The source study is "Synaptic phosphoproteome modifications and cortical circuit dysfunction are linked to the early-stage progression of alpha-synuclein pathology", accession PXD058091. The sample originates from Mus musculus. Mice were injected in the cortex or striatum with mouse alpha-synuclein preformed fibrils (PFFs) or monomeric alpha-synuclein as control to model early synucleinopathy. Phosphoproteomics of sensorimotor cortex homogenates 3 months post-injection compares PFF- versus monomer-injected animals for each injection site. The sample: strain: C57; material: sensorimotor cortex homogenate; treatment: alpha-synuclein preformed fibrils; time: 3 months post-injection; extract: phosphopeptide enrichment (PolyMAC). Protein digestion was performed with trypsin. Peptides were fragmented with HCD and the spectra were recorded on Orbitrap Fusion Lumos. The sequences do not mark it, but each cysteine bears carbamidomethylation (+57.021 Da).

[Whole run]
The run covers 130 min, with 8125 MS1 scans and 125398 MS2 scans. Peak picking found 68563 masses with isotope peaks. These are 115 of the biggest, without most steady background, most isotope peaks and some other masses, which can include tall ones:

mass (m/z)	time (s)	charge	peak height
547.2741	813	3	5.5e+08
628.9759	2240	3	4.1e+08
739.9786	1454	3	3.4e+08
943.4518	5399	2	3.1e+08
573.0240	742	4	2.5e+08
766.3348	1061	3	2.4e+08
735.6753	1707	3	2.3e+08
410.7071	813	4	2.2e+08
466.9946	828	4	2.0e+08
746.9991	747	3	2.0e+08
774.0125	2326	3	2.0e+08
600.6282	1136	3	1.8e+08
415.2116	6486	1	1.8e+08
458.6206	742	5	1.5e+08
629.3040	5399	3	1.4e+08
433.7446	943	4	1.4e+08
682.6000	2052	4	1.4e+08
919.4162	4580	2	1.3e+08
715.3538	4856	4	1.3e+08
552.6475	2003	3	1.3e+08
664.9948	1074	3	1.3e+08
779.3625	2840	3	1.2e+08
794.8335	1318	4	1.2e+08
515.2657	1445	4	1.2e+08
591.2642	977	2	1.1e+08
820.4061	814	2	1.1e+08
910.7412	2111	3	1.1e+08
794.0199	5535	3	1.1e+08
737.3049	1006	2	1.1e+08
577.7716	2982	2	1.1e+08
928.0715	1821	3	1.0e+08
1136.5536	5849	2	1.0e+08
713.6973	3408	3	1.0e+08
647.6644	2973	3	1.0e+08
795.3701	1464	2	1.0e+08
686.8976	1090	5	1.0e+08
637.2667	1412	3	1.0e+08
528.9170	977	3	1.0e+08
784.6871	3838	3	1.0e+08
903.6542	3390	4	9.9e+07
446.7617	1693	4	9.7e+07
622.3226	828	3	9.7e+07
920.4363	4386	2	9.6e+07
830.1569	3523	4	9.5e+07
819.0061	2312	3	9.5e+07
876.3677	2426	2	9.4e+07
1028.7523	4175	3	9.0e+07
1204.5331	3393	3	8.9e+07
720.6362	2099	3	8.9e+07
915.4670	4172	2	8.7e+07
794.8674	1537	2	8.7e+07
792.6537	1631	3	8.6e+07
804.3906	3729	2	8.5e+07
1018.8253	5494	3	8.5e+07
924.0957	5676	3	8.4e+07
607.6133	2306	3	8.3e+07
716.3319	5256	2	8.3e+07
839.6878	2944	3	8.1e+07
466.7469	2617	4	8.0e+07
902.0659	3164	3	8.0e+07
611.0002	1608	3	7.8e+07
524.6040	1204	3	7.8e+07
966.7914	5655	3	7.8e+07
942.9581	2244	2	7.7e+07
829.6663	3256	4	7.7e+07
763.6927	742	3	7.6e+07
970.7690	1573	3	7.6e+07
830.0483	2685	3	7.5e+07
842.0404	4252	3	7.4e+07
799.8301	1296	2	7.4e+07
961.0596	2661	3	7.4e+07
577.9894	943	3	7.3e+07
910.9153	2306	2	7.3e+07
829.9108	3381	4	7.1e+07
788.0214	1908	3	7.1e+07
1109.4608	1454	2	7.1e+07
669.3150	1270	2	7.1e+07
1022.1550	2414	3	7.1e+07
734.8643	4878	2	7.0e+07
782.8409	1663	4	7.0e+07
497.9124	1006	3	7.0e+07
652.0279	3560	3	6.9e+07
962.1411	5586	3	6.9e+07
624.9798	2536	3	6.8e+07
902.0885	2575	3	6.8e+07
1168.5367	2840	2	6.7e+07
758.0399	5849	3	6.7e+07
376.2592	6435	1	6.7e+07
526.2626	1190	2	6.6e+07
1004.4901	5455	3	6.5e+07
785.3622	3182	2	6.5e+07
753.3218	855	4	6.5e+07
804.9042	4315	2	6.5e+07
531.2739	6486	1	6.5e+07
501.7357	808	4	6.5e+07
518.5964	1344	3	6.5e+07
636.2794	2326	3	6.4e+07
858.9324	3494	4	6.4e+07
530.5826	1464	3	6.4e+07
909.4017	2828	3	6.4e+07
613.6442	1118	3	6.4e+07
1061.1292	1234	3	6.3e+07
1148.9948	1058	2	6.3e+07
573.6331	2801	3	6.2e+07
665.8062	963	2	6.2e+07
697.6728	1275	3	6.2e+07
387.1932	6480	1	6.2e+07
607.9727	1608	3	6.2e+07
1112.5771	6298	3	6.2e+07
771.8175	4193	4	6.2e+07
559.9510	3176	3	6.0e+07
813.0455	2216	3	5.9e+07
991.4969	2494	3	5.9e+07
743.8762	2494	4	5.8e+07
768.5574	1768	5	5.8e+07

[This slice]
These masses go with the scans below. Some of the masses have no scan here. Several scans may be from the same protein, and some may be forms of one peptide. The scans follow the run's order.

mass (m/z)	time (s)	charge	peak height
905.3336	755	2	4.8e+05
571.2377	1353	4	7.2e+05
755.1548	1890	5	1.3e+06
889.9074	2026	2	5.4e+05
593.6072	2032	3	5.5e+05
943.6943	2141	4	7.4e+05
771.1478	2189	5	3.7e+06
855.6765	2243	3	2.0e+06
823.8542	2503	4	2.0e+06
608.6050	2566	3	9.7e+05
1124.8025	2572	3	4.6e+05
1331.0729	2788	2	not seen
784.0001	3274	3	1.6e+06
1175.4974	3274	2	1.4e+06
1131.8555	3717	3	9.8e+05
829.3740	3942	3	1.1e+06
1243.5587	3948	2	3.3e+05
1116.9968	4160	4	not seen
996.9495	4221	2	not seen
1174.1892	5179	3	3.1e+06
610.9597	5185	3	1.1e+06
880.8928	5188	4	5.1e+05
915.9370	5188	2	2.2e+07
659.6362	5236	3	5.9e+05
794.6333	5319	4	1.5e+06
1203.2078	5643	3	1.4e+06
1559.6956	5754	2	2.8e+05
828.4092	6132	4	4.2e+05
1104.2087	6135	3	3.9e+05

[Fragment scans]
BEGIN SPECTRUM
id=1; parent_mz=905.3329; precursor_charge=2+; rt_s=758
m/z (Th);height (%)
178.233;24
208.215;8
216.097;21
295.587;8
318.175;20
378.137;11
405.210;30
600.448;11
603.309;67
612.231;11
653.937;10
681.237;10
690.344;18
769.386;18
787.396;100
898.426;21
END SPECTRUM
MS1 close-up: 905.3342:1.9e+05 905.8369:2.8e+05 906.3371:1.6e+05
Fragment matches: {"318.175": "y4", "405.210": "y5", "603.309": "y7", "690.344": "y8", "787.396": "y9", "216.097": "b2", "769.386": "y9-18", "898.426": "y10-17"}
ID: SQS(ph)S(ph)DTEQPSPTSGGGK, probability 50%; alternatively SQS(ph)SDT(ph)EQPSPTSGGGK, probability 15%; alternatively SQSS(ph)DT(ph)EQPSPTSGGGK, probability 15%
Same sequence; the site is what is uncertain.
Source protein: Eukaryotic translation initiation factor 4B (Eif4b, Q8BGD9)

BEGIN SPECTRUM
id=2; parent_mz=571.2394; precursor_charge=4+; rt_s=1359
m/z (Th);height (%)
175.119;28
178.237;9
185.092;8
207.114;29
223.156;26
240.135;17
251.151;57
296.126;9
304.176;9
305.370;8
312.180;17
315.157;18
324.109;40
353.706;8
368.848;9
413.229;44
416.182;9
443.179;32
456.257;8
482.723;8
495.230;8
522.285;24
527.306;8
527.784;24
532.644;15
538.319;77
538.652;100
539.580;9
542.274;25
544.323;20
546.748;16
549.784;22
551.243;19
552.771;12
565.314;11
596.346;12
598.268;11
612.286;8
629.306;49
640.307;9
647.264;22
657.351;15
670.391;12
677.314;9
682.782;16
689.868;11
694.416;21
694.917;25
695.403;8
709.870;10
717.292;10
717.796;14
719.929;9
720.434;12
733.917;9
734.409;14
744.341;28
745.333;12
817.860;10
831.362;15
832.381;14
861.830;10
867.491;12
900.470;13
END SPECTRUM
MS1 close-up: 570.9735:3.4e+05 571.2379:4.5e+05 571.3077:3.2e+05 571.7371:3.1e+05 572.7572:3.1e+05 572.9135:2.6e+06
Fragment matches: {"175.119": "y1", "312.180": "y2", "413.229": "y3", "207.114": "y3(2+)", "542.274": "y4", "629.306": "y5", "315.157": "y5(2+)", "744.341": "y6", "831.362": "y7", "416.182": "y7(2+)", "495.230": "y9(2+)", "251.151": "b2", "647.264": "b10(2+)", "682.782": "b11(2+)", "612.286": "y5-17", "304.176": "b3-18", "551.243": "b5-98", "598.268": "b10-98(2+)", "677.314": "b12-98(2+)", "717.292": "b12-18(2+)", "717.796": "b12-17(2+)", "861.830": "b15-18(2+)", "223.156": "a2", "546.748": "precursor-98(4+)"}
ID: HLACS(ph)PERFDASSDSETHR, probability 99%
Source protein: Centrosomal protein of 97 kDa (Cep97, Q9CZ62)

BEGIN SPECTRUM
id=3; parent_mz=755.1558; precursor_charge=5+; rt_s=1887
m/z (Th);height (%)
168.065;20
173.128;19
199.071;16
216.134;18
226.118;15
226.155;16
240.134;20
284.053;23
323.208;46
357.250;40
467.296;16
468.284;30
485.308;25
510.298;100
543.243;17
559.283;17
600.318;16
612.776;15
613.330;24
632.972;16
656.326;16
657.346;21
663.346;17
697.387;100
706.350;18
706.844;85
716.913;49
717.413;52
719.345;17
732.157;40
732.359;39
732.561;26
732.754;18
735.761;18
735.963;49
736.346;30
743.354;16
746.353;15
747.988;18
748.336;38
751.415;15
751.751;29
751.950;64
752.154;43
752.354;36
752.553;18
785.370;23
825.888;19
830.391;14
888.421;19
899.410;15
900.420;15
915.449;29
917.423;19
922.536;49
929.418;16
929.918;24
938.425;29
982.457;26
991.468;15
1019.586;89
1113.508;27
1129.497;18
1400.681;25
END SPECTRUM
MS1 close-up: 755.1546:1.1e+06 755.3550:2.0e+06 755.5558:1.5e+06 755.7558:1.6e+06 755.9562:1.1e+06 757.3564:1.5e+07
Fragment matches: {"357.250": "y3", "485.308": "y4", "697.387": "y6", "922.536": "y8", "1019.586": "y9", "510.298": "y9(2+)", "716.913": "y13(2+)", "632.972": "y16(3+)", "917.423": "b8", "938.425": "b16(2+)", "467.296": "y4-18", "468.284": "y4-17", "751.415": "y14-98(2+)", "199.071": "b2-18", "543.243": "b5-18", "656.326": "b6-18", "785.370": "b7-18", "899.410": "b8-18", "1129.497": "b10-18", "743.354": "b13-17(2+)", "929.418": "b16-18(2+)", "929.918": "b16-17(2+)", "751.751": "precursor-17(5+)", "216.134": "internal KS", "226.118": "internal QP", "226.155": "internal KP", "323.208": "internal KPP", "663.346": "internal PPKPDQ", "717.413": "y13(2+) isotope", "751.950": "precursor-17(5+) isotope", "752.154": "precursor-17(5+) 2nd isotope", "752.354": "precursor-17(5+) 3rd isotope", "900.420": "b8-18 isotope"}
ID: ESEKSLENETLNKEEDCHS(ph)PTSKPPKPDQPLK, probability 75%; alternatively ESEKSLENET(ph)LNKEEDCHSPTSKPPKPDQPLK, probability 5%
Same sequence; the site is what is uncertain.
Source protein: Eukaryotic translation initiation factor 4B (Eif4b, Q8BGD9), if the peptide is right

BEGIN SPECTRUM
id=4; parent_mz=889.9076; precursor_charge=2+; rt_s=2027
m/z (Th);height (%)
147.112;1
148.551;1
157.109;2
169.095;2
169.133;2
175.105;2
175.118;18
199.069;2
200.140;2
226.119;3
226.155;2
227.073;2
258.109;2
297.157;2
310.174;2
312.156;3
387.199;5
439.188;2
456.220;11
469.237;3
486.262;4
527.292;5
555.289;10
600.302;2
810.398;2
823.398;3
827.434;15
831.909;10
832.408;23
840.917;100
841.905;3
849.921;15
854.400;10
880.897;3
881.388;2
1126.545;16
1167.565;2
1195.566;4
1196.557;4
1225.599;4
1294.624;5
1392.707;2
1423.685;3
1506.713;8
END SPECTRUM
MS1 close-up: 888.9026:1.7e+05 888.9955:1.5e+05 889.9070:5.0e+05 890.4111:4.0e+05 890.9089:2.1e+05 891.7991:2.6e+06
Fragment matches: {"175.118": "y1", "486.262": "y4", "600.302": "y5", "827.434": "y7", "1126.545": "y10", "1225.599": "y11", "387.199": "b3", "157.109": "y1-18", "469.237": "y4-17", "810.398": "y7-17", "1294.624": "y12-98", "1423.685": "y13-98", "456.220": "b4-98", "555.289": "b5-98", "854.400": "b8-98", "1195.566": "b11-98", "1506.713": "b14-98", "840.917": "precursor-98(2+)", "880.897": "precursor-18(2+)", "881.388": "precursor-17(2+)", "312.156": "internal PVD"}
ID: RTES(ph)VPSDINNPVDR, probability 99%
Source protein: Isoform 2 of Kinase suppressor of Ras 1 (Ksr1, Q61097-2) (or a close relative)

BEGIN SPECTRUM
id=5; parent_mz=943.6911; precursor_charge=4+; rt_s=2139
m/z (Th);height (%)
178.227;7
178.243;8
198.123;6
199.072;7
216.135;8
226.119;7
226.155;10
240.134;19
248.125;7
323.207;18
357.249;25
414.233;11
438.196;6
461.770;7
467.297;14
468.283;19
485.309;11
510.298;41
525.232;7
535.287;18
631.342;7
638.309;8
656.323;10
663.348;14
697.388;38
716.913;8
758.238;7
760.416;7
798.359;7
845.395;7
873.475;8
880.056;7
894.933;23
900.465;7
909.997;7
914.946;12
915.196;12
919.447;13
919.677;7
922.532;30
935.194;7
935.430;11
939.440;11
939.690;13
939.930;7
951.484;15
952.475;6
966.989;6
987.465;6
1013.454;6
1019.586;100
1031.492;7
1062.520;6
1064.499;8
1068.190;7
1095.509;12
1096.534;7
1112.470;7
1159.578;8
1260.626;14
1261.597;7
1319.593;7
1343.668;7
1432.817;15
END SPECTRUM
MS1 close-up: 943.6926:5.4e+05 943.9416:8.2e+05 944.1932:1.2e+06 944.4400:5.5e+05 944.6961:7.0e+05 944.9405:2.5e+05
Fragment matches: {"357.249": "y3", "485.309": "y4", "697.388": "y6", "922.532": "y8", "461.770": "y8(2+)", "1019.586": "y9", "510.298": "y9(2+)", "1432.817": "y13", "716.913": "y13(2+)", "760.416": "y14(2+)", "1159.578": "y20(2+)", "467.297": "y4-18", "468.283": "y4-17", "900.465": "y16-17(2+)", "199.072": "b2-18", "656.323": "b6-98", "939.440": "precursor-17(4+)", "198.123": "internal QP-28", "216.135": "internal SK", "226.119": "internal QP", "226.155": "internal KP", "323.207": "internal KPP", "414.233": "internal PTSK", "438.196": "internal PDQP", "535.287": "internal PPKPD", "663.348": "internal PPKPDQ", "939.690": "precursor-17(4+) isotope"}
ID: ESEKS(ph)LENETLNKEEDCHSPTSKPPKPDQPLK, probability 40%; alternatively ES(ph)EKSLENETLNKEEDCHSPTSKPPKPDQPLK, probability 35%; alternatively ESEKSLENET(ph)LNKEEDCHSPTSKPPKPDQPLK, probability 10%
Same sequence; the site is what is uncertain.
Source protein: Eukaryotic translation initiation factor 4B (Eif4b, Q8BGD9)

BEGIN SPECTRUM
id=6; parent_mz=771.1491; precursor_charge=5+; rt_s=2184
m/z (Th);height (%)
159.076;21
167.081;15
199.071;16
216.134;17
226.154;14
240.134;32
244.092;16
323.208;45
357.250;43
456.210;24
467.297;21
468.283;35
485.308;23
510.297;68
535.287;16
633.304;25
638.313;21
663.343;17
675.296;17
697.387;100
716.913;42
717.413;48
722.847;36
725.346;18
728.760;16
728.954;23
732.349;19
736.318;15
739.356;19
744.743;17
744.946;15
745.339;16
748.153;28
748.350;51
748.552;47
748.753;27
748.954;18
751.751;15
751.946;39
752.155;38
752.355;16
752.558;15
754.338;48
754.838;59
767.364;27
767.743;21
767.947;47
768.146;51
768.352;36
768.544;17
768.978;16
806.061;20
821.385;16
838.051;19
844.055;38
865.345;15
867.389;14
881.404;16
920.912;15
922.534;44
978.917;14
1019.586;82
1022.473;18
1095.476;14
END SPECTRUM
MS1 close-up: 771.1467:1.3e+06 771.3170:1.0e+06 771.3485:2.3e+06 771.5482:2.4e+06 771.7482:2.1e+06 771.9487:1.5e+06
Fragment matches: {"357.250": "y3", "485.308": "y4", "697.387": "y6", "922.534": "y8", "1019.586": "y9", "510.297": "y9(2+)", "716.913": "y13(2+)", "745.339": "y31(5+)", "467.297": "y4-18", "468.283": "y4-17", "199.071": "b2-98", "456.210": "b4-98", "767.743": "precursor-17(5+)", "323.208": "internal KPP", "535.287": "internal PPKPD", "663.343": "internal PPKPDQ", "717.413": "y13(2+) isotope", "767.947": "precursor-17(5+) isotope", "768.146": "precursor-17(5+) 2nd isotope", "768.352": "precursor-17(5+) 3rd isotope"}
ID: ES(ph)EKS(ph)LENETLNKEEDCHSPTSKPPKPDQPLK, probability 35%; alternatively ES(ph)EKSLENETLNKEEDCHS(ph)PTSKPPKPDQPLK, probability 20%; alternatively ESEKS(ph)LENETLNKEEDCHS(ph)PTSKPPKPDQPLK, probability 15%; alternatively ES(ph)EKSLENET(ph)LNKEEDCHSPTSKPPKPDQPLK, probability 10%
Same sequence; the site is what is uncertain.
Source protein: Eukaryotic translation initiation factor 4B (Eif4b, Q8BGD9), if the peptide is right

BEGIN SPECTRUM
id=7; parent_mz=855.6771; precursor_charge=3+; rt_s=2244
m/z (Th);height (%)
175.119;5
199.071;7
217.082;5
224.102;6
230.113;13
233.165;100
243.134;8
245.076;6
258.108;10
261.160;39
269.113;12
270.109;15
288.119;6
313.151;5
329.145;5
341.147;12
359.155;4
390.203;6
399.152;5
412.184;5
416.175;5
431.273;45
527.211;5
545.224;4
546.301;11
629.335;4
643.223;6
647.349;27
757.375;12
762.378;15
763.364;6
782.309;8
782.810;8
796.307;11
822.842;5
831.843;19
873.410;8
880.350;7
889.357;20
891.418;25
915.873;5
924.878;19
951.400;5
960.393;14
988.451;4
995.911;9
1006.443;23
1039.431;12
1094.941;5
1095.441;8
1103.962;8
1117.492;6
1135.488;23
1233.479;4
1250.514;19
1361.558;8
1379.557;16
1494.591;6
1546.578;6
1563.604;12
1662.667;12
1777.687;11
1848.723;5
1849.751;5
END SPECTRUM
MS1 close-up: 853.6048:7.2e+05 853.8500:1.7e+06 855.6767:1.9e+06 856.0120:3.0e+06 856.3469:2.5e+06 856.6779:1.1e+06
Fragment matches: {"431.273": "y4", "546.301": "y5", "647.349": "y6", "762.378": "y7", "891.418": "y8", "1006.443": "y9", "1135.488": "y10", "1250.514": "y11", "1379.557": "y12", "1494.591": "y13", "261.160": "b2", "390.203": "b3", "629.335": "y6-18", "873.410": "y8-18", "1233.479": "y11-17", "1361.558": "y12-18", "1563.604": "y14-98", "782.309": "y14-98(2+)", "1662.667": "y15-98", "831.843": "y15-98(2+)", "889.357": "y16-98(2+)", "924.878": "y17-98(2+)", "960.393": "y18-98(2+)", "995.911": "y19-98(2+)", "1039.431": "y20-98(2+)", "233.165": "a2", "199.071": "internal ES-18", "217.082": "internal ES", "230.113": "internal SAA", "243.134": "internal LE", "245.076": "internal DE", "258.108": "internal AAD", "270.109": "internal ESA-18", "288.119": "internal ESA", "329.145": "internal AAAD", "359.155": "internal ESAA", "782.810": "y14-98(2+) isotope"}
ID: FLESAAADVS(ph)DEDEDEDTDGRAK, probability 99%
Source protein: Striatin (Strn, O55106)

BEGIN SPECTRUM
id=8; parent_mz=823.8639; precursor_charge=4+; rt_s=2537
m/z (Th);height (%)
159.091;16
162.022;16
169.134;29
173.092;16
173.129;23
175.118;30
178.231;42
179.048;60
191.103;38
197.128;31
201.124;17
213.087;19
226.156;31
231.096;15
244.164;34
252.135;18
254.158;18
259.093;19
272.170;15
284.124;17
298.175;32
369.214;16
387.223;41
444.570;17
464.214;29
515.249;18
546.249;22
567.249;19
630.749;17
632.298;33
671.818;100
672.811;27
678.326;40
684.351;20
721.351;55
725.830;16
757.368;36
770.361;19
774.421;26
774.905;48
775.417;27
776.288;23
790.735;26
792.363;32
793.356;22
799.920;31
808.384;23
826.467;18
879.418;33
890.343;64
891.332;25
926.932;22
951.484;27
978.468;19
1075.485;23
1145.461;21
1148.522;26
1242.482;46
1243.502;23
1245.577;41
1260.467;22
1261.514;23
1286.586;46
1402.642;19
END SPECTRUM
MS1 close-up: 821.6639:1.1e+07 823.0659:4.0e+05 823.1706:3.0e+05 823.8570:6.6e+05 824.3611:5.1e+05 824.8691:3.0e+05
Fragment matches: {"721.351": "y7", "808.384": "y8", "879.418": "y9", "546.249": "y11(2+)", "1148.522": "y12", "1245.577": "y13", "671.818": "y14(2+)", "632.298": "b6", "1075.485": "b11", "1286.586": "b14-98", "926.932": "b20-98(2+)", "252.135": "internal PPG", "284.124": "internal GPE", "464.214": "internal PPGPD", "515.249": "internal PGTSTA"}
ID: SSTEARPGTSTAGT(ph)PDGPEAPPGPDASPDASFGK, probability 45%; alternatively SSTEARPGTS(ph)TAGTPDGPEAPPGPDASPDASFGK, probability 20%; alternatively SSTEARPGT(ph)STAGTPDGPEAPPGPDASPDASFGK, probability 10%; alternatively SSTEARPGTST(ph)AGTPDGPEAPPGPDASPDASFGK, probability 10%
Same sequence; the site is what is uncertain.
Source protein: Membrane-associated phosphatidylinositol transfer protein 1 (Pitpnm1, O35954)

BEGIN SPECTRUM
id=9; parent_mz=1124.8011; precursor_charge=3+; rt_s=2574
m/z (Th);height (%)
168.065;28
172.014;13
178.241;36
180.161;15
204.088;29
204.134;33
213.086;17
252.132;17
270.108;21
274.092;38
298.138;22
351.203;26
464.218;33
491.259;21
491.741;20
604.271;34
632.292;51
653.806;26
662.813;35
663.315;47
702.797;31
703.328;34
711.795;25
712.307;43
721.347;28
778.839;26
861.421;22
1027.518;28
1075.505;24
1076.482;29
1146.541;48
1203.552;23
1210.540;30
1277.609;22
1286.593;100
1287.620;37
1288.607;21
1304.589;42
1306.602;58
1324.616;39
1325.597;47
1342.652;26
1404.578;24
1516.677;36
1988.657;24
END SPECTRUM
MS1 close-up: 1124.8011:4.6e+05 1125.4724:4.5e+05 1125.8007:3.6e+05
Fragment matches: {"204.134": "y2", "351.203": "y3", "721.347": "y7", "711.795": "y14(2+)", "632.292": "b6", "1075.505": "b11", "1146.541": "b12", "1203.552": "b13", "491.259": "y5-18", "703.328": "y7-18", "861.421": "y9-98", "1324.616": "y14-98", "1404.578": "y14-18", "662.813": "y14-98(2+)", "702.797": "y14-18(2+)", "1286.593": "b14-98", "252.132": "internal PPG", "270.108": "internal PDG", "298.138": "internal PEA", "663.315": "y14-98(2+) isotope"}
ID: SSTEARPGTSTAGT(ph)PDGPEAPPGPDAS(ph)PDASFGK, probability 60%; alternatively SSTEARPGTSTAGTPDGPEAPPGPDAS(ph)PDAS(ph)FGK, probability 15%; alternatively SSTEARPGTSTAGT(ph)PDGPEAPPGPDASPDAS(ph)FGK, probability 10%
Same sequence; the site is what is uncertain.
Source protein: Membrane-associated phosphatidylinositol transfer protein 1 (Pitpnm1, O35954)

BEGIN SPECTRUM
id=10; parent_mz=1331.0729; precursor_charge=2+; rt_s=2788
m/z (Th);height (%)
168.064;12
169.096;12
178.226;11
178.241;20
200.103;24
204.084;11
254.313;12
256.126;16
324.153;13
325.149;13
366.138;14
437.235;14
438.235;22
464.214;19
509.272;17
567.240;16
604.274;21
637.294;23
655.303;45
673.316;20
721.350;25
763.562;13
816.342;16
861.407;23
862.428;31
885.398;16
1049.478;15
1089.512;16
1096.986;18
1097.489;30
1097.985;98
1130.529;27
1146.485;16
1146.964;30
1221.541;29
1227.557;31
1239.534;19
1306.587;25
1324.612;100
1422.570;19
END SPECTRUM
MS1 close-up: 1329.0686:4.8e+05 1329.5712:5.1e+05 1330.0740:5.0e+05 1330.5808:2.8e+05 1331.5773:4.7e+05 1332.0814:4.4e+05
Fragment matches: {"438.235": "y4", "509.272": "y5", "721.350": "y7", "1422.570": "y14", "256.126": "b3", "673.316": "b8", "885.398": "b10", "1239.534": "b14", "861.407": "y9-98", "1130.529": "y12-98", "1227.557": "y13-98", "1324.612": "y14-98", "325.149": "b4-18", "655.303": "b8-18", "1221.541": "b14-18", "169.096": "internal AP", "464.214": "internal PPGPD", "567.240": "internal PDGPEA"}
ID: PGTSTAGTPDGPEAPPGPDAS(ph)PDASFGK, probability 90%
Source protein: Membrane-associated phosphatidylinositol transfer protein 1 (Pitpnm1, O35954)

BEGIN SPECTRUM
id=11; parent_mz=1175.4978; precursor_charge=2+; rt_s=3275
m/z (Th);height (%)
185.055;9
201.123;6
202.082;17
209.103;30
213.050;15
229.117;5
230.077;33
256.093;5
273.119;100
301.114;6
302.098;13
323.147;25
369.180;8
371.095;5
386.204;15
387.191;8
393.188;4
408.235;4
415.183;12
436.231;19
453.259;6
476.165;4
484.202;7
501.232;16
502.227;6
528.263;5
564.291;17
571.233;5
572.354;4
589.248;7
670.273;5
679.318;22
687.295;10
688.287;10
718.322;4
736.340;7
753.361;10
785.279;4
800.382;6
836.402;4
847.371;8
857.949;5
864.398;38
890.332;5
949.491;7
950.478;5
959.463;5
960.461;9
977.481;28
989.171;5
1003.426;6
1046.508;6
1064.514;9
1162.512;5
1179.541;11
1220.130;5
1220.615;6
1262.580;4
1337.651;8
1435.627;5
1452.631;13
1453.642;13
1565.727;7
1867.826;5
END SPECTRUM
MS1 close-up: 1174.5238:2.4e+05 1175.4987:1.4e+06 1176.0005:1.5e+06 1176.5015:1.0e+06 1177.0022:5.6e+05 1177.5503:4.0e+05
Fragment matches: {"371.095": "y3", "785.279": "y7", "209.103": "b2", "323.147": "b3", "436.231": "b4", "564.291": "b5", "679.318": "b6", "736.340": "b7", "864.398": "b8", "977.481": "b9", "1064.514": "b10", "1179.541": "b11", "1452.631": "b14", "1565.727": "b15", "202.082": "y2-98", "273.119": "y3-98", "386.204": "y4-98", "501.232": "y5-98", "687.295": "y7-98", "800.382": "y8-98", "718.322": "b7-18", "847.371": "b8-17", "959.463": "b9-18", "960.461": "b9-17", "1046.508": "b10-18", "1162.512": "b11-17", "1262.580": "b12-18", "408.235": "a4", "836.402": "a8", "949.491": "a9", "201.123": "internal LS", "229.117": "internal DL", "301.114": "internal QDG", "302.098": "internal GED", "387.191": "internal TGDL", "415.183": "internal DLGE", "1453.642": "b14 isotope"}
ID: AHNLQDGQLSDTGDLGEDIAS(ph)N, probability 99%
Source protein: Kinesin-like protein KIF21A (Kif21a, Q9QXL2)

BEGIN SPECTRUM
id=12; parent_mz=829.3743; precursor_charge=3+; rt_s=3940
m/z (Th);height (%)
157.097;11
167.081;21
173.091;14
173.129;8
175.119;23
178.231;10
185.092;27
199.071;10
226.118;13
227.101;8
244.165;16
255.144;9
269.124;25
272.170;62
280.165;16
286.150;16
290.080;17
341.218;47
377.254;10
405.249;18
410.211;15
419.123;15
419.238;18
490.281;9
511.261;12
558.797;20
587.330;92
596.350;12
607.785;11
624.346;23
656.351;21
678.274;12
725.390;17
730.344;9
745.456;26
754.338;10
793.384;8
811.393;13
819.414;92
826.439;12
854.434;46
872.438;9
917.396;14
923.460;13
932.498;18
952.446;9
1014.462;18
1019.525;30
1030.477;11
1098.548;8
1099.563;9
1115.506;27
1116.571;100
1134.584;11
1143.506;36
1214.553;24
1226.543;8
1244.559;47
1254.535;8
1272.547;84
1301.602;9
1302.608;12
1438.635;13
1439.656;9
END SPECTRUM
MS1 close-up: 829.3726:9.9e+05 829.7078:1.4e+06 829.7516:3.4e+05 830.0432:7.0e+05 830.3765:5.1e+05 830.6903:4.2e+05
Fragment matches: {"175.119": "y1", "272.170": "y2", "419.238": "y3", "490.281": "y4", "587.330": "y5", "754.338": "y6", "917.396": "y7", "1030.477": "y8", "1214.553": "y10", "607.785": "y10(2+)", "286.150": "b2", "511.261": "b4", "624.346": "b5", "725.390": "b6", "854.434": "b7", "1014.462": "b8", "1143.506": "b9", "1272.547": "b10", "255.144": "y2-17", "656.351": "y6-98", "819.414": "y7-98", "410.211": "y7-98(2+)", "932.498": "y8-98", "1019.525": "y9-98", "1116.571": "y10-98", "558.797": "y10-98(2+)", "269.124": "b2-17", "1254.535": "b10-18", "1438.635": "b12-18", "596.350": "a5", "826.439": "a7", "1115.506": "a9", "1244.559": "a10", "157.097": "internal PS-28", "167.081": "internal PS-18", "185.092": "internal PS", "226.118": "internal PQ", "227.101": "internal EP", "290.080": "internal EC", "419.123": "internal ECE"}
ID: ERPQLTECEEPSIYS(ph)PAFPR, probability 99%
Source protein: Membrane-associated phosphatidylinositol transfer protein 1 (Pitpnm1, O35954)

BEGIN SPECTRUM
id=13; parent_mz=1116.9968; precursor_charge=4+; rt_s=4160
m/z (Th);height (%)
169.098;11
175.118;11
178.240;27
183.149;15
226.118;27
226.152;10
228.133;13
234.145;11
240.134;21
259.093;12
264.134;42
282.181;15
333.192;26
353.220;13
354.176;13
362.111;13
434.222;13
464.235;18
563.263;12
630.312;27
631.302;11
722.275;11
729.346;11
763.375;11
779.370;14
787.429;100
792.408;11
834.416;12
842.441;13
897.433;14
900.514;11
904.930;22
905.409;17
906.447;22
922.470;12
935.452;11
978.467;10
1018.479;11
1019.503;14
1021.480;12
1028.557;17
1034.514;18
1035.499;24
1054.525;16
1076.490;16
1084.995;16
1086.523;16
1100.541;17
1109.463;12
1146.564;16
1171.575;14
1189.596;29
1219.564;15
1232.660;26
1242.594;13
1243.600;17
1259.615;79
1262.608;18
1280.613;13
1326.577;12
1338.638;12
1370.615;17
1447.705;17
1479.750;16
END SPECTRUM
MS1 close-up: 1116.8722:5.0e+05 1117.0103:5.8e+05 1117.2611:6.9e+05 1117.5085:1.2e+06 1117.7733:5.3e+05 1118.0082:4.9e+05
Fragment matches: {"333.192": "y2", "464.235": "y3", "792.408": "y6", "906.447": "y7", "1034.514": "y8", "1259.615": "y10", "630.312": "y10(2+)", "1242.594": "y10-17", "787.429": "b7-98", "354.176": "internal QPQ", "1243.600": "y10-17 isotope"}
ID: LKYGT(ph)ELNQGDMKPPSYDSDEGNETEVQPQQNSQLMWK, probability 40%; alternatively LKY(ph)GTELNQGDMKPPSYDSDEGNETEVQPQQNSQLMWK, probability 5%
Same sequence; the site is what is uncertain.
Source protein: Striatin (Strn, O55106), if the peptide is right

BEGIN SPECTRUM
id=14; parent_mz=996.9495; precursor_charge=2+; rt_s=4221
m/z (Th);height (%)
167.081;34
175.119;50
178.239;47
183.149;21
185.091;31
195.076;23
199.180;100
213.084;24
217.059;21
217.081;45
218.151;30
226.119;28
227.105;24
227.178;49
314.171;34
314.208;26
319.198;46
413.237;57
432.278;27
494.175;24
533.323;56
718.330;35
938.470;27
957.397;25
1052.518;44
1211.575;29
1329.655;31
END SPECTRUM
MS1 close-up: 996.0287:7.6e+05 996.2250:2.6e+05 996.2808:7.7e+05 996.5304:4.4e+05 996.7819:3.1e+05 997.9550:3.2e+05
Fragment matches: {"218.151": "y2", "319.198": "y3", "432.278": "y4", "533.323": "y5", "938.470": "y8", "1052.518": "y9", "227.178": "b2", "314.208": "b3", "199.180": "a2", "217.081": "internal SE"}
ID: LISESS(ph)PM(ox)NEFETLTAK, probability 70%; alternatively LISES(ph)SPM(ox)NEFETLTAK, probability 25%
Same sequence; the site is what is uncertain.
Source protein: Kinesin-like protein KIF21A (Kif21a, Q9QXL2)

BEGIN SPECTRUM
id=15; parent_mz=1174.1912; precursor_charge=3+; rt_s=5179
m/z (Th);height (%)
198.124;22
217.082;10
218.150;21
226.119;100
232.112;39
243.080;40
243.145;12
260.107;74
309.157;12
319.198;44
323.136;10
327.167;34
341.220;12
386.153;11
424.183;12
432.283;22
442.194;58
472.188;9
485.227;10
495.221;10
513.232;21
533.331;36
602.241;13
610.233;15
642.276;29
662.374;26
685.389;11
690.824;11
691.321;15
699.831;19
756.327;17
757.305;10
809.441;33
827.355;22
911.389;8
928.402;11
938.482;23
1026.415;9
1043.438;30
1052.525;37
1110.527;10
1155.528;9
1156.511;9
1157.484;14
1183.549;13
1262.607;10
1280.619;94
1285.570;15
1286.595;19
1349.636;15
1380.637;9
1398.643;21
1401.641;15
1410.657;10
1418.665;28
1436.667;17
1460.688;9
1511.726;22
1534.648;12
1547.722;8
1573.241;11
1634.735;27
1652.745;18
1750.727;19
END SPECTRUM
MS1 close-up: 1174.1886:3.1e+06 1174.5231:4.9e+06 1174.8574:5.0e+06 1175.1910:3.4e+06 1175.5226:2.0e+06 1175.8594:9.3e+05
Fragment matches: {"218.150": "y2", "319.198": "y3", "432.283": "y4", "533.331": "y5", "662.374": "y6", "809.441": "y7", "938.482": "y8", "1052.525": "y9", "1280.619": "y11", "1534.648": "y13", "1750.727": "y15", "260.107": "b2", "1262.607": "y11-18", "1349.636": "y12-98", "1436.667": "y13-98", "1652.745": "y15-98", "1401.641": "y25-18(2+)", "232.112": "a2", "198.124": "internal PQ-28", "217.082": "internal TD", "226.119": "internal PQ", "243.145": "internal NK", "309.157": "internal PQT-18", "327.167": "internal PQT", "386.153": "internal CPQ", "442.194": "internal PQTD", "472.188": "internal PMNE", "513.232": "internal PQTDA", "642.276": "internal PQTDAE"}
ID: VCPQTDAENATDNKLISESS(ph)PMNEFETLTAK, probability 95%
Source protein: Kinesin-like protein KIF21A (Kif21a, Q9QXL2)

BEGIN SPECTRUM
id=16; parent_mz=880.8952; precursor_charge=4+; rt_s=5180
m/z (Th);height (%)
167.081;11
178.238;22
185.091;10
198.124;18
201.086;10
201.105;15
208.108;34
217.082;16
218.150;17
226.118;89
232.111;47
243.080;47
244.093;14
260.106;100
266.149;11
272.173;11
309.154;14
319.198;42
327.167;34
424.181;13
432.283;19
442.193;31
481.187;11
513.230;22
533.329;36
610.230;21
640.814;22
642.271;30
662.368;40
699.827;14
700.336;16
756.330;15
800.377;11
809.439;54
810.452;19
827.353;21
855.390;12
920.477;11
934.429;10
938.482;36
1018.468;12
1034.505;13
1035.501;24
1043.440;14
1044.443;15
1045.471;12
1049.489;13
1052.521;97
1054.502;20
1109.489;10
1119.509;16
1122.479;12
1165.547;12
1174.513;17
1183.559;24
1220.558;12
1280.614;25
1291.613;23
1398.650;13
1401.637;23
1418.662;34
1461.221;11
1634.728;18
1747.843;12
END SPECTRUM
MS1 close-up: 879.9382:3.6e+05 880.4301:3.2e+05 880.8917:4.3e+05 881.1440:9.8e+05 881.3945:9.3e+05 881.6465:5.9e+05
Fragment matches: {"218.150": "y2", "319.198": "y3", "432.283": "y4", "533.329": "y5", "662.368": "y6", "809.439": "y7", "938.482": "y8", "1052.521": "y9", "1183.559": "y10", "1280.614": "y11", "640.814": "y11(2+)", "260.106": "b2", "920.477": "y8-18", "1034.505": "y9-18", "1035.501": "y9-17", "1165.547": "y10-18", "1401.637": "y25-18(2+)", "232.111": "a2", "198.124": "internal PQ-28", "201.086": "internal AE", "217.082": "internal TD", "226.118": "internal PQ", "244.093": "internal EN", "309.154": "internal PQT-18", "327.167": "internal PQT", "442.193": "internal PQTD", "513.230": "internal PQTDA", "642.271": "internal PQTDAE"}
ID: VCPQTDAENATDNKLISESS(ph)PMNEFETLTAK, probability 30%; alternatively VCPQTDAENATDNKLIS(ph)ESSPMNEFETLTAK, probability 15%; alternatively VCPQT(ph)DAENATDNKLISESSPMNEFETLTAK, probability 15%; alternatively VCPQTDAENATDNKLISES(ph)SPMNEFETLTAK, probability 15%
Same sequence; the site is what is uncertain.
Source protein: Kinesin-like protein KIF21A (Kif21a, Q9QXL2), if the peptide is right

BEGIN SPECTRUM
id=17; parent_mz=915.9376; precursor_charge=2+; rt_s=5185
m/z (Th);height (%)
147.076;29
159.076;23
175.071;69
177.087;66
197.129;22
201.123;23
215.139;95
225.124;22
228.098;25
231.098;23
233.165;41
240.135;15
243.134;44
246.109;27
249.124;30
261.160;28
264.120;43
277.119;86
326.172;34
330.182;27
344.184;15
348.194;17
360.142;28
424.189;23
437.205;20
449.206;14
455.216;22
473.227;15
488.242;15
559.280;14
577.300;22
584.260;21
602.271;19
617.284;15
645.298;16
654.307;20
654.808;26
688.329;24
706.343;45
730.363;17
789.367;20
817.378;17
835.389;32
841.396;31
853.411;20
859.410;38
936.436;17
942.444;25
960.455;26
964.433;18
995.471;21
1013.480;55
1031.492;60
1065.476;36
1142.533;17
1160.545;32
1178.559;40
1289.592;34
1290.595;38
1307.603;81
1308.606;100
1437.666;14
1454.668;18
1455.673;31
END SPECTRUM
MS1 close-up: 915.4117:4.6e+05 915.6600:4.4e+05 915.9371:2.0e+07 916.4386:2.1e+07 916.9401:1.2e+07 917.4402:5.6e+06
Fragment matches: {"177.087": "y2", "264.120": "y3", "243.134": "b2", "344.184": "b3", "473.227": "b4", "602.271": "b5", "730.363": "b6", "859.410": "b7", "960.455": "b8", "1031.492": "b9", "1178.559": "b10", "1307.603": "b11", "654.307": "b11(2+)", "1454.668": "b12", "159.076": "y2-18", "246.109": "y3-18", "853.411": "y8-18", "225.124": "b2-18", "326.172": "b3-18", "455.216": "b4-18", "584.260": "b5-18", "841.396": "b7-18", "942.444": "b8-18", "1013.480": "b9-18", "1160.545": "b10-18", "1289.592": "b11-18", "645.298": "b11-18(2+)", "215.139": "a2", "147.076": "internal SS-28", "175.071": "internal SS", "201.123": "internal LS", "231.098": "internal TE", "233.165": "internal FL-28", "249.124": "internal FE-28", "261.160": "internal FL", "277.119": "internal FE", "330.182": "internal FLS-18", "348.194": "internal FLS", "360.142": "internal TEE", "424.189": "internal FEF", "449.206": "internal ETAF", "654.808": "b11(2+) isotope", "1290.595": "b11-18 isotope", "1308.606": "b11 isotope", "1455.673": "b12 isotope"}
ID: ELTEEKETAFEFLSSA, probability 99%
Source protein: Malate dehydrogenase, cytoplasmic (Mdh1, P14152)

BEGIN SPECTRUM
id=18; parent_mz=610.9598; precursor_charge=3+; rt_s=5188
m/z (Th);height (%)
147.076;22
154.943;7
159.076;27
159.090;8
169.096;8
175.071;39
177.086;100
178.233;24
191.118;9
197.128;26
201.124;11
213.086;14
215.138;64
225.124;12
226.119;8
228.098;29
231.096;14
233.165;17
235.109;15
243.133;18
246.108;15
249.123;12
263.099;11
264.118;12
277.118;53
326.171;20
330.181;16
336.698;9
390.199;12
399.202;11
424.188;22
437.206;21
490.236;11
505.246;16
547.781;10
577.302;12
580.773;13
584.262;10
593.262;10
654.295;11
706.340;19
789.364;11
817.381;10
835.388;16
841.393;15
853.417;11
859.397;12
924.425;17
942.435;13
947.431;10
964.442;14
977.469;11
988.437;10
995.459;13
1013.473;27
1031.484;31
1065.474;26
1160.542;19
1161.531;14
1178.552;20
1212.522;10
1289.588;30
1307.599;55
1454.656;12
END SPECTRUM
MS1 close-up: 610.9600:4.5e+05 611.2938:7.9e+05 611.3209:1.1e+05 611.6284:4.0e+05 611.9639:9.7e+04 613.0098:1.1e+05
The same neutral mass as scan 17, in a different charge state and at about the same time. Shared peaks include that scan's b7, b9, b10, b11, b11(2+), b12, y2 and y3.
Fragment matches: {"177.086": "y2", "264.118": "y3", "243.133": "b2", "859.397": "b7", "1031.484": "b9", "1178.552": "b10", "1307.599": "b11", "654.295": "b11(2+)", "1454.656": "b12", "159.076": "y2-18", "246.108": "y3-18", "225.124": "b2-18", "326.171": "b3-18", "584.262": "b5-18", "841.393": "b7-18", "942.435": "b8-18", "1013.473": "b9-18", "1160.542": "b10-18", "1161.531": "b10-17", "580.773": "b10-18(2+)", "1289.588": "b11-18", "215.138": "a2", "147.076": "internal SS-28", "175.071": "internal SS", "201.124": "internal LS", "213.086": "internal TE-18", "231.096": "internal TE", "249.123": "internal FE-28", "277.118": "internal FE", "390.199": "internal EFL", "424.188": "internal FEF"}
ID: ELTEEKETAFEFLSSA, probability 99%
Source protein: Malate dehydrogenase, cytoplasmic (Mdh1, P14152)

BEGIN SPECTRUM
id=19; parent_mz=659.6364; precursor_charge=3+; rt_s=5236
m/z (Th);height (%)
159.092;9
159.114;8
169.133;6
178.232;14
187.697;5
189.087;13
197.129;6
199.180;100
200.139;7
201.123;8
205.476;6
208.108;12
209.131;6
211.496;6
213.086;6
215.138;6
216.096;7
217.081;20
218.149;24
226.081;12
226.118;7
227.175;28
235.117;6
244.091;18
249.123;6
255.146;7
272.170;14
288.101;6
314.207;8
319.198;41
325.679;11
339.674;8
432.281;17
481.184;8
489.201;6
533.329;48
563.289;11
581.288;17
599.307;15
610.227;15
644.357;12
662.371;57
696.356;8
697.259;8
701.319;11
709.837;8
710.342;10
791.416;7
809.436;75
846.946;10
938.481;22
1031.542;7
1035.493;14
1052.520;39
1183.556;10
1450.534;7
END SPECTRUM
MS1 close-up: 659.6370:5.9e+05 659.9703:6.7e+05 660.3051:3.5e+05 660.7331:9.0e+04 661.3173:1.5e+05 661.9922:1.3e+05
Compared with scan 15, this peptide measures about 1543.66 Da lighter. The peaks in common include that scan's y2, y3, y4, y5, y6, y7, y8 and y9.
Fragment matches: {"218.149": "y2", "319.198": "y3", "432.281": "y4", "533.329": "y5", "662.371": "y6", "809.436": "y7", "938.481": "y8", "1052.520": "y9", "1183.556": "y10", "227.175": "b2", "314.207": "b3", "200.139": "y2-18", "201.123": "y2-17", "644.357": "y6-18", "1035.493": "y9-17", "599.307": "b6-98", "696.356": "b7-98", "199.180": "a2", "189.087": "internal SE-28", "197.129": "internal TL-18", "215.138": "internal TL", "216.096": "internal NE-28", "217.081": "internal SE", "226.081": "internal NE-18", "244.091": "internal NE"}
ID: LISESS(ph)PMNEFETLTAK, probability 70%; alternatively LISES(ph)SPMNEFETLTAK, probability 25%
Same sequence; the site is what is uncertain.
Source protein: Kinesin-like protein KIF21A (Kif21a, Q9QXL2)

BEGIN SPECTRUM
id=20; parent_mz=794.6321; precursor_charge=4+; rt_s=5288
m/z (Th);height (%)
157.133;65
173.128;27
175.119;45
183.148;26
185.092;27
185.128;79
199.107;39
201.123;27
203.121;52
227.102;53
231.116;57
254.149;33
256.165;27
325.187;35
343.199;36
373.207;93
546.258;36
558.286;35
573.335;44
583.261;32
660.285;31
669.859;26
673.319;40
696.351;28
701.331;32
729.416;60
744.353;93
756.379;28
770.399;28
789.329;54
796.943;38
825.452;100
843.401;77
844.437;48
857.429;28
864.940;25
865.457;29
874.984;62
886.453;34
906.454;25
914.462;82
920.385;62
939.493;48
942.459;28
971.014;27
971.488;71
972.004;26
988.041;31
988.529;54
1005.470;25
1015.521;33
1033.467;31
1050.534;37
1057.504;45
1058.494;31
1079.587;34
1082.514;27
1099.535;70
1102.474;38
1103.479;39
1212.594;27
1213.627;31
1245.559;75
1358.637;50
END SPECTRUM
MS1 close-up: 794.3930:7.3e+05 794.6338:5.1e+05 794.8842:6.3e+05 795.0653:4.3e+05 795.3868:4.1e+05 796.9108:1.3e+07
Fragment matches: {"175.119": "y1", "573.335": "y5", "729.416": "y7", "844.437": "y8", "796.943": "y15(2+)", "825.452": "y16(2+)", "874.984": "y17(2+)", "939.493": "y18(2+)", "988.041": "y19(2+)", "660.285": "b6", "789.329": "b7", "920.385": "b8", "1033.467": "b9", "1102.474": "b10-98", "254.149": "internal VGP", "1103.479": "b10-98 isotope"}
ID: RGSMNNEMLS(ph)PEVGPVRDPLADGVEVLGR picked at isotope +1, probability 90%
Source protein: Membrane-associated phosphatidylinositol transfer protein 1 (Pitpnm1, O35954)

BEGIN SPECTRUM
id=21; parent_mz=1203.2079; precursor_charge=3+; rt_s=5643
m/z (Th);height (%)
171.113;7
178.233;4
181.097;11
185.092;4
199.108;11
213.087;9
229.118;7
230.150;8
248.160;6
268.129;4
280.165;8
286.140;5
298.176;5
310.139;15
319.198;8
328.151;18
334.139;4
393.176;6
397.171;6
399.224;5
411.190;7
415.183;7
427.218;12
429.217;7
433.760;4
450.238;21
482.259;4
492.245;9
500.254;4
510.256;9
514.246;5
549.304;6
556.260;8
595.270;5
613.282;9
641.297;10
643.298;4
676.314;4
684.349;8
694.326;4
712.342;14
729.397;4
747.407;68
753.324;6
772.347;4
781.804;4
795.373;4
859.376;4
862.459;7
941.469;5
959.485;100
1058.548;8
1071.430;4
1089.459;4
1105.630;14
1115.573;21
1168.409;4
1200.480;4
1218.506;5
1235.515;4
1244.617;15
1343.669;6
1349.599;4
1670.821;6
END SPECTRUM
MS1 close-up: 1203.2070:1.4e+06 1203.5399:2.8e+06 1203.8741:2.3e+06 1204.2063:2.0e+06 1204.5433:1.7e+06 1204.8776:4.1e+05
Fragment matches: {"248.160": "y2", "319.198": "y3", "450.238": "y4", "549.304": "y5", "747.407": "y7", "959.485": "y9", "1058.548": "y10", "1115.573": "y11", "1244.617": "y12", "1670.821": "y16", "676.314": "b5", "230.150": "y2-18", "729.397": "y7-18", "941.469": "y9-18", "772.347": "b6-18", "859.376": "b7-98", "1168.409": "b9-18", "1235.515": "b10-98", "334.139": "a3", "171.113": "internal PT-28", "181.097": "internal PT-18", "185.092": "internal SP", "199.108": "internal PT", "213.087": "internal PD", "229.118": "internal ID", "268.129": "internal SPT-18", "280.165": "internal PTV-18", "286.140": "internal SPT", "298.176": "internal PTV", "310.139": "internal PDP", "328.151": "internal PTE", "411.190": "internal PDPT", "415.183": "internal SPTE", "427.218": "internal PTEV", "429.217": "internal PTVM", "500.254": "internal PTVMA", "510.256": "internal PDPTV", "556.260": "internal PTEVE", "613.282": "internal PTEVEG", "641.297": "internal PDPTVM"}
ID: EMTKWNS(ph)NDFIDAFASPTEVEGVPDPTVMATK, probability 50%; alternatively EMTKWNSNDFIDAFAS(ph)PTEVEGVPDPTVMATK, probability 30%; alternatively EMT(ph)KWNSNDFIDAFASPTEVEGVPDPTVMATK, probability 5%
Same sequence; the site is what is uncertain.
Source protein: Membrane-associated phosphatidylinositol transfer protein 1 (Pitpnm1, O35954)

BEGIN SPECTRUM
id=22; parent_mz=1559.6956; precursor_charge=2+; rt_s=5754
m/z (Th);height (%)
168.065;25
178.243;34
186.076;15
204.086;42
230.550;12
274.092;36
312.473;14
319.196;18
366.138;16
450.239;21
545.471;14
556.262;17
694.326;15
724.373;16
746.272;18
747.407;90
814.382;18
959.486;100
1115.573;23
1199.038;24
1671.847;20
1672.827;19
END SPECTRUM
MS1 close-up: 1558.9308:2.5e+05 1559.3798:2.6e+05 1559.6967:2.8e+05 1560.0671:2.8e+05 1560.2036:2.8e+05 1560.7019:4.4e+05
Fragment matches: {"319.196": "y3", "450.239": "y4", "747.407": "y7", "959.486": "y9", "1115.573": "y11", "556.262": "internal PTEVE"}
ID: WNSNDFIDAFAS(ph)PTEVEGVPDPTVMATK, probability 45%; alternatively WNSNDFIDAFASPT(ph)EVEGVPDPTVMATK, probability 10%; alternatively WNS(ph)NDFIDAFASPTEVEGVPDPTVMATK, probability 5%
Same sequence; the site is what is uncertain.
Source protein: Membrane-associated phosphatidylinositol transfer protein 1 (Pitpnm1, O35954), if the peptide is right

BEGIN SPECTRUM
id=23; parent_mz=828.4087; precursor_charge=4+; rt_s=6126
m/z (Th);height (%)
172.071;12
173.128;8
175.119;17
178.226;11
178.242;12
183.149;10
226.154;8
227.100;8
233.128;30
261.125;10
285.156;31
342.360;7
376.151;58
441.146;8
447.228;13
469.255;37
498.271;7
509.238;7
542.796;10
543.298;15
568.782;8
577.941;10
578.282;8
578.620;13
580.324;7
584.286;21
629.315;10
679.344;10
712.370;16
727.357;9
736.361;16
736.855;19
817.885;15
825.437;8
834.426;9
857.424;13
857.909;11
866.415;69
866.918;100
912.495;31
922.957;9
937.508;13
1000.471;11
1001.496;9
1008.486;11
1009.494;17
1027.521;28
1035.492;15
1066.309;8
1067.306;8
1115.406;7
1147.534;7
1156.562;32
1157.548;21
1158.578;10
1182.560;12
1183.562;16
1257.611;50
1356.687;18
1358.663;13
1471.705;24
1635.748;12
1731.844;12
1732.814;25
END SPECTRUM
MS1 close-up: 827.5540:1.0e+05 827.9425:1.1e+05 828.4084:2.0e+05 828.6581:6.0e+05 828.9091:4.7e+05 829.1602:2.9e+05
Fragment matches: {"175.119": "y1", "469.255": "y3", "584.286": "y4", "712.370": "y5", "912.495": "y7", "1027.521": "y8", "1156.562": "y9", "1257.611": "y10", "629.315": "y10(2+)", "1356.687": "y11", "1471.705": "y12", "736.361": "y12(2+)", "817.885": "y13(2+)", "866.415": "y14(2+)", "577.941": "y14(3+)", "922.957": "y15(2+)", "1008.486": "y17(2+)", "1035.492": "b9", "1182.560": "b10", "727.357": "y12-18(2+)", "857.909": "y14-17(2+)", "937.508": "b9-98", "509.238": "b9-18(2+)", "542.796": "b10-98(2+)", "183.149": "a2", "172.071": "internal GN", "226.154": "internal PK", "233.128": "internal PY-28", "261.125": "internal PY", "285.156": "internal LGN", "376.151": "internal PYD", "866.918": "y14(2+) isotope", "1183.562": "b10 isotope"}
ID: LPKS(ph)PPYTAFLGNLPYDVTEDSIKDFFR, probability 90%; alternatively LPKSPPYT(ph)AFLGNLPYDVTEDSIKDFFR, probability 5%
Same sequence; the site is what is uncertain.
Source protein: Eukaryotic translation initiation factor 4B (Eif4b, Q8BGD9)

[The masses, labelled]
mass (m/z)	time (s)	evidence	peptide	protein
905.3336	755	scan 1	SQS(ph)S(ph)DTEQPSPTSGGGK (site uncertain)	Eif4b
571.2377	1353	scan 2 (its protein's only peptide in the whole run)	HLACS(ph)PERFDASSDSETHR	Cep97 (rests on one peptide)
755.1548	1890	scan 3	ESEKSLENETLNKEEDCHS(ph)PTSKPPKPDQPLK (uncertain)	Eif4b, if the peptide is right
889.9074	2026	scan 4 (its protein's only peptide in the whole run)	RTES(ph)VPSDINNPVDR	Ksr1 (or a close relative) (rests on one peptide)
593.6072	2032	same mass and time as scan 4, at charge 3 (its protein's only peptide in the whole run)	RTES(ph)VPSDINNPVDR	Ksr1 (or a close relative) (rests on one peptide)
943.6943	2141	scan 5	ESEKS(ph)LENETLNKEEDCHSPTSKPPKPDQPLK (site uncertain)	Eif4b
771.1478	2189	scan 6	ES(ph)EKS(ph)LENETLNKEEDCHSPTSKPPKPDQPLK (only a guess)	Eif4b, if the peptide is right
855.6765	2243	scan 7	FLESAAADVS(ph)DEDEDEDTDGRAK	Strn
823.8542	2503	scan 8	SSTEARPGTSTAGT(ph)PDGPEAPPGPDASPDASFGK (site uncertain)	Pitpnm1
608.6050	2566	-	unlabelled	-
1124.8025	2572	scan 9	SSTEARPGTSTAGT(ph)PDGPEAPPGPDAS(ph)PDASFGK (site uncertain)	Pitpnm1
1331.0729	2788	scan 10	PGTSTAGTPDGPEAPPGPDAS(ph)PDASFGK	Pitpnm1
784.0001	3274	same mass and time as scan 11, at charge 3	AHNLQDGQLSDTGDLGEDIAS(ph)N	Kif21a
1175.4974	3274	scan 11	AHNLQDGQLSDTGDLGEDIAS(ph)N	Kif21a
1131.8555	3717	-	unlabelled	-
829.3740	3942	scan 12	ERPQLTECEEPSIYS(ph)PAFPR	Pitpnm1
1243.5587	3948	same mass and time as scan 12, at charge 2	ERPQLTECEEPSIYS(ph)PAFPR	Pitpnm1
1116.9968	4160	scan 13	LKYGT(ph)ELNQGDMKPPSYDSDEGNETEVQPQQNSQLMWK (only a guess)	Strn, if the peptide is right
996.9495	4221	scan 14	LISESS(ph)PM(ox)NEFETLTAK (site uncertain)	Kif21a
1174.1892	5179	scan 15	VCPQTDAENATDNKLISESS(ph)PMNEFETLTAK	Kif21a
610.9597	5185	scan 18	ELTEEKETAFEFLSSA	Mdh1
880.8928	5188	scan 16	VCPQTDAENATDNKLISESS(ph)PMNEFETLTAK (only a guess)	Kif21a, if the peptide is right
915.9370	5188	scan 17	ELTEEKETAFEFLSSA	Mdh1
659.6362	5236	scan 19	LISESS(ph)PMNEFETLTAK (site uncertain)	Kif21a
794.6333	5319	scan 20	RGSMNNEMLS(ph)PEVGPVRDPLADGVEVLGR picked at isotope +1	Pitpnm1
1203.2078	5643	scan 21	EMTKWNS(ph)NDFIDAFASPTEVEGVPDPTVMATK (site uncertain)	Pitpnm1
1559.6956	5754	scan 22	WNSNDFIDAFAS(ph)PTEVEGVPDPTVMATK (only a guess)	Pitpnm1, if the peptide is right
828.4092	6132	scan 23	LPKS(ph)PPYTAFLGNLPYDVTEDSIKDFFR (site uncertain)	Eif4b
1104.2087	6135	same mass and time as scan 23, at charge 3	LPKS(ph)PPYTAFLGNLPYDVTEDSIKDFFR (site uncertain)	Eif4b

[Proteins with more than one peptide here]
- Scans 1, 5 and 23: 3 peptides of Eukaryotic translation initiation factor 4B (Eif4b, Q8BGD9). These scans cover residues 90-117, 441-472 and 495-511 of its 611 residues. Scans 3 and 6 may belong here too.
- Scans 8, 9, 10, 12, 20 and 21: 5 peptides of Membrane-associated phosphatidylinositol transfer protein 1 (Pitpnm1, O35954). These scans cover residues 274-307, 367-398, 591-619 and 881-900 of its 1243 residues. Scan 22 may belong here too.
- Scans 11, 14, 15 and 19: 3 peptides of Kinesin-like protein KIF21A (Kif21a, Q9QXL2). These scans cover residues 239-269 and 1651-1672 of its 1672 residues. Scan 16 may belong here too.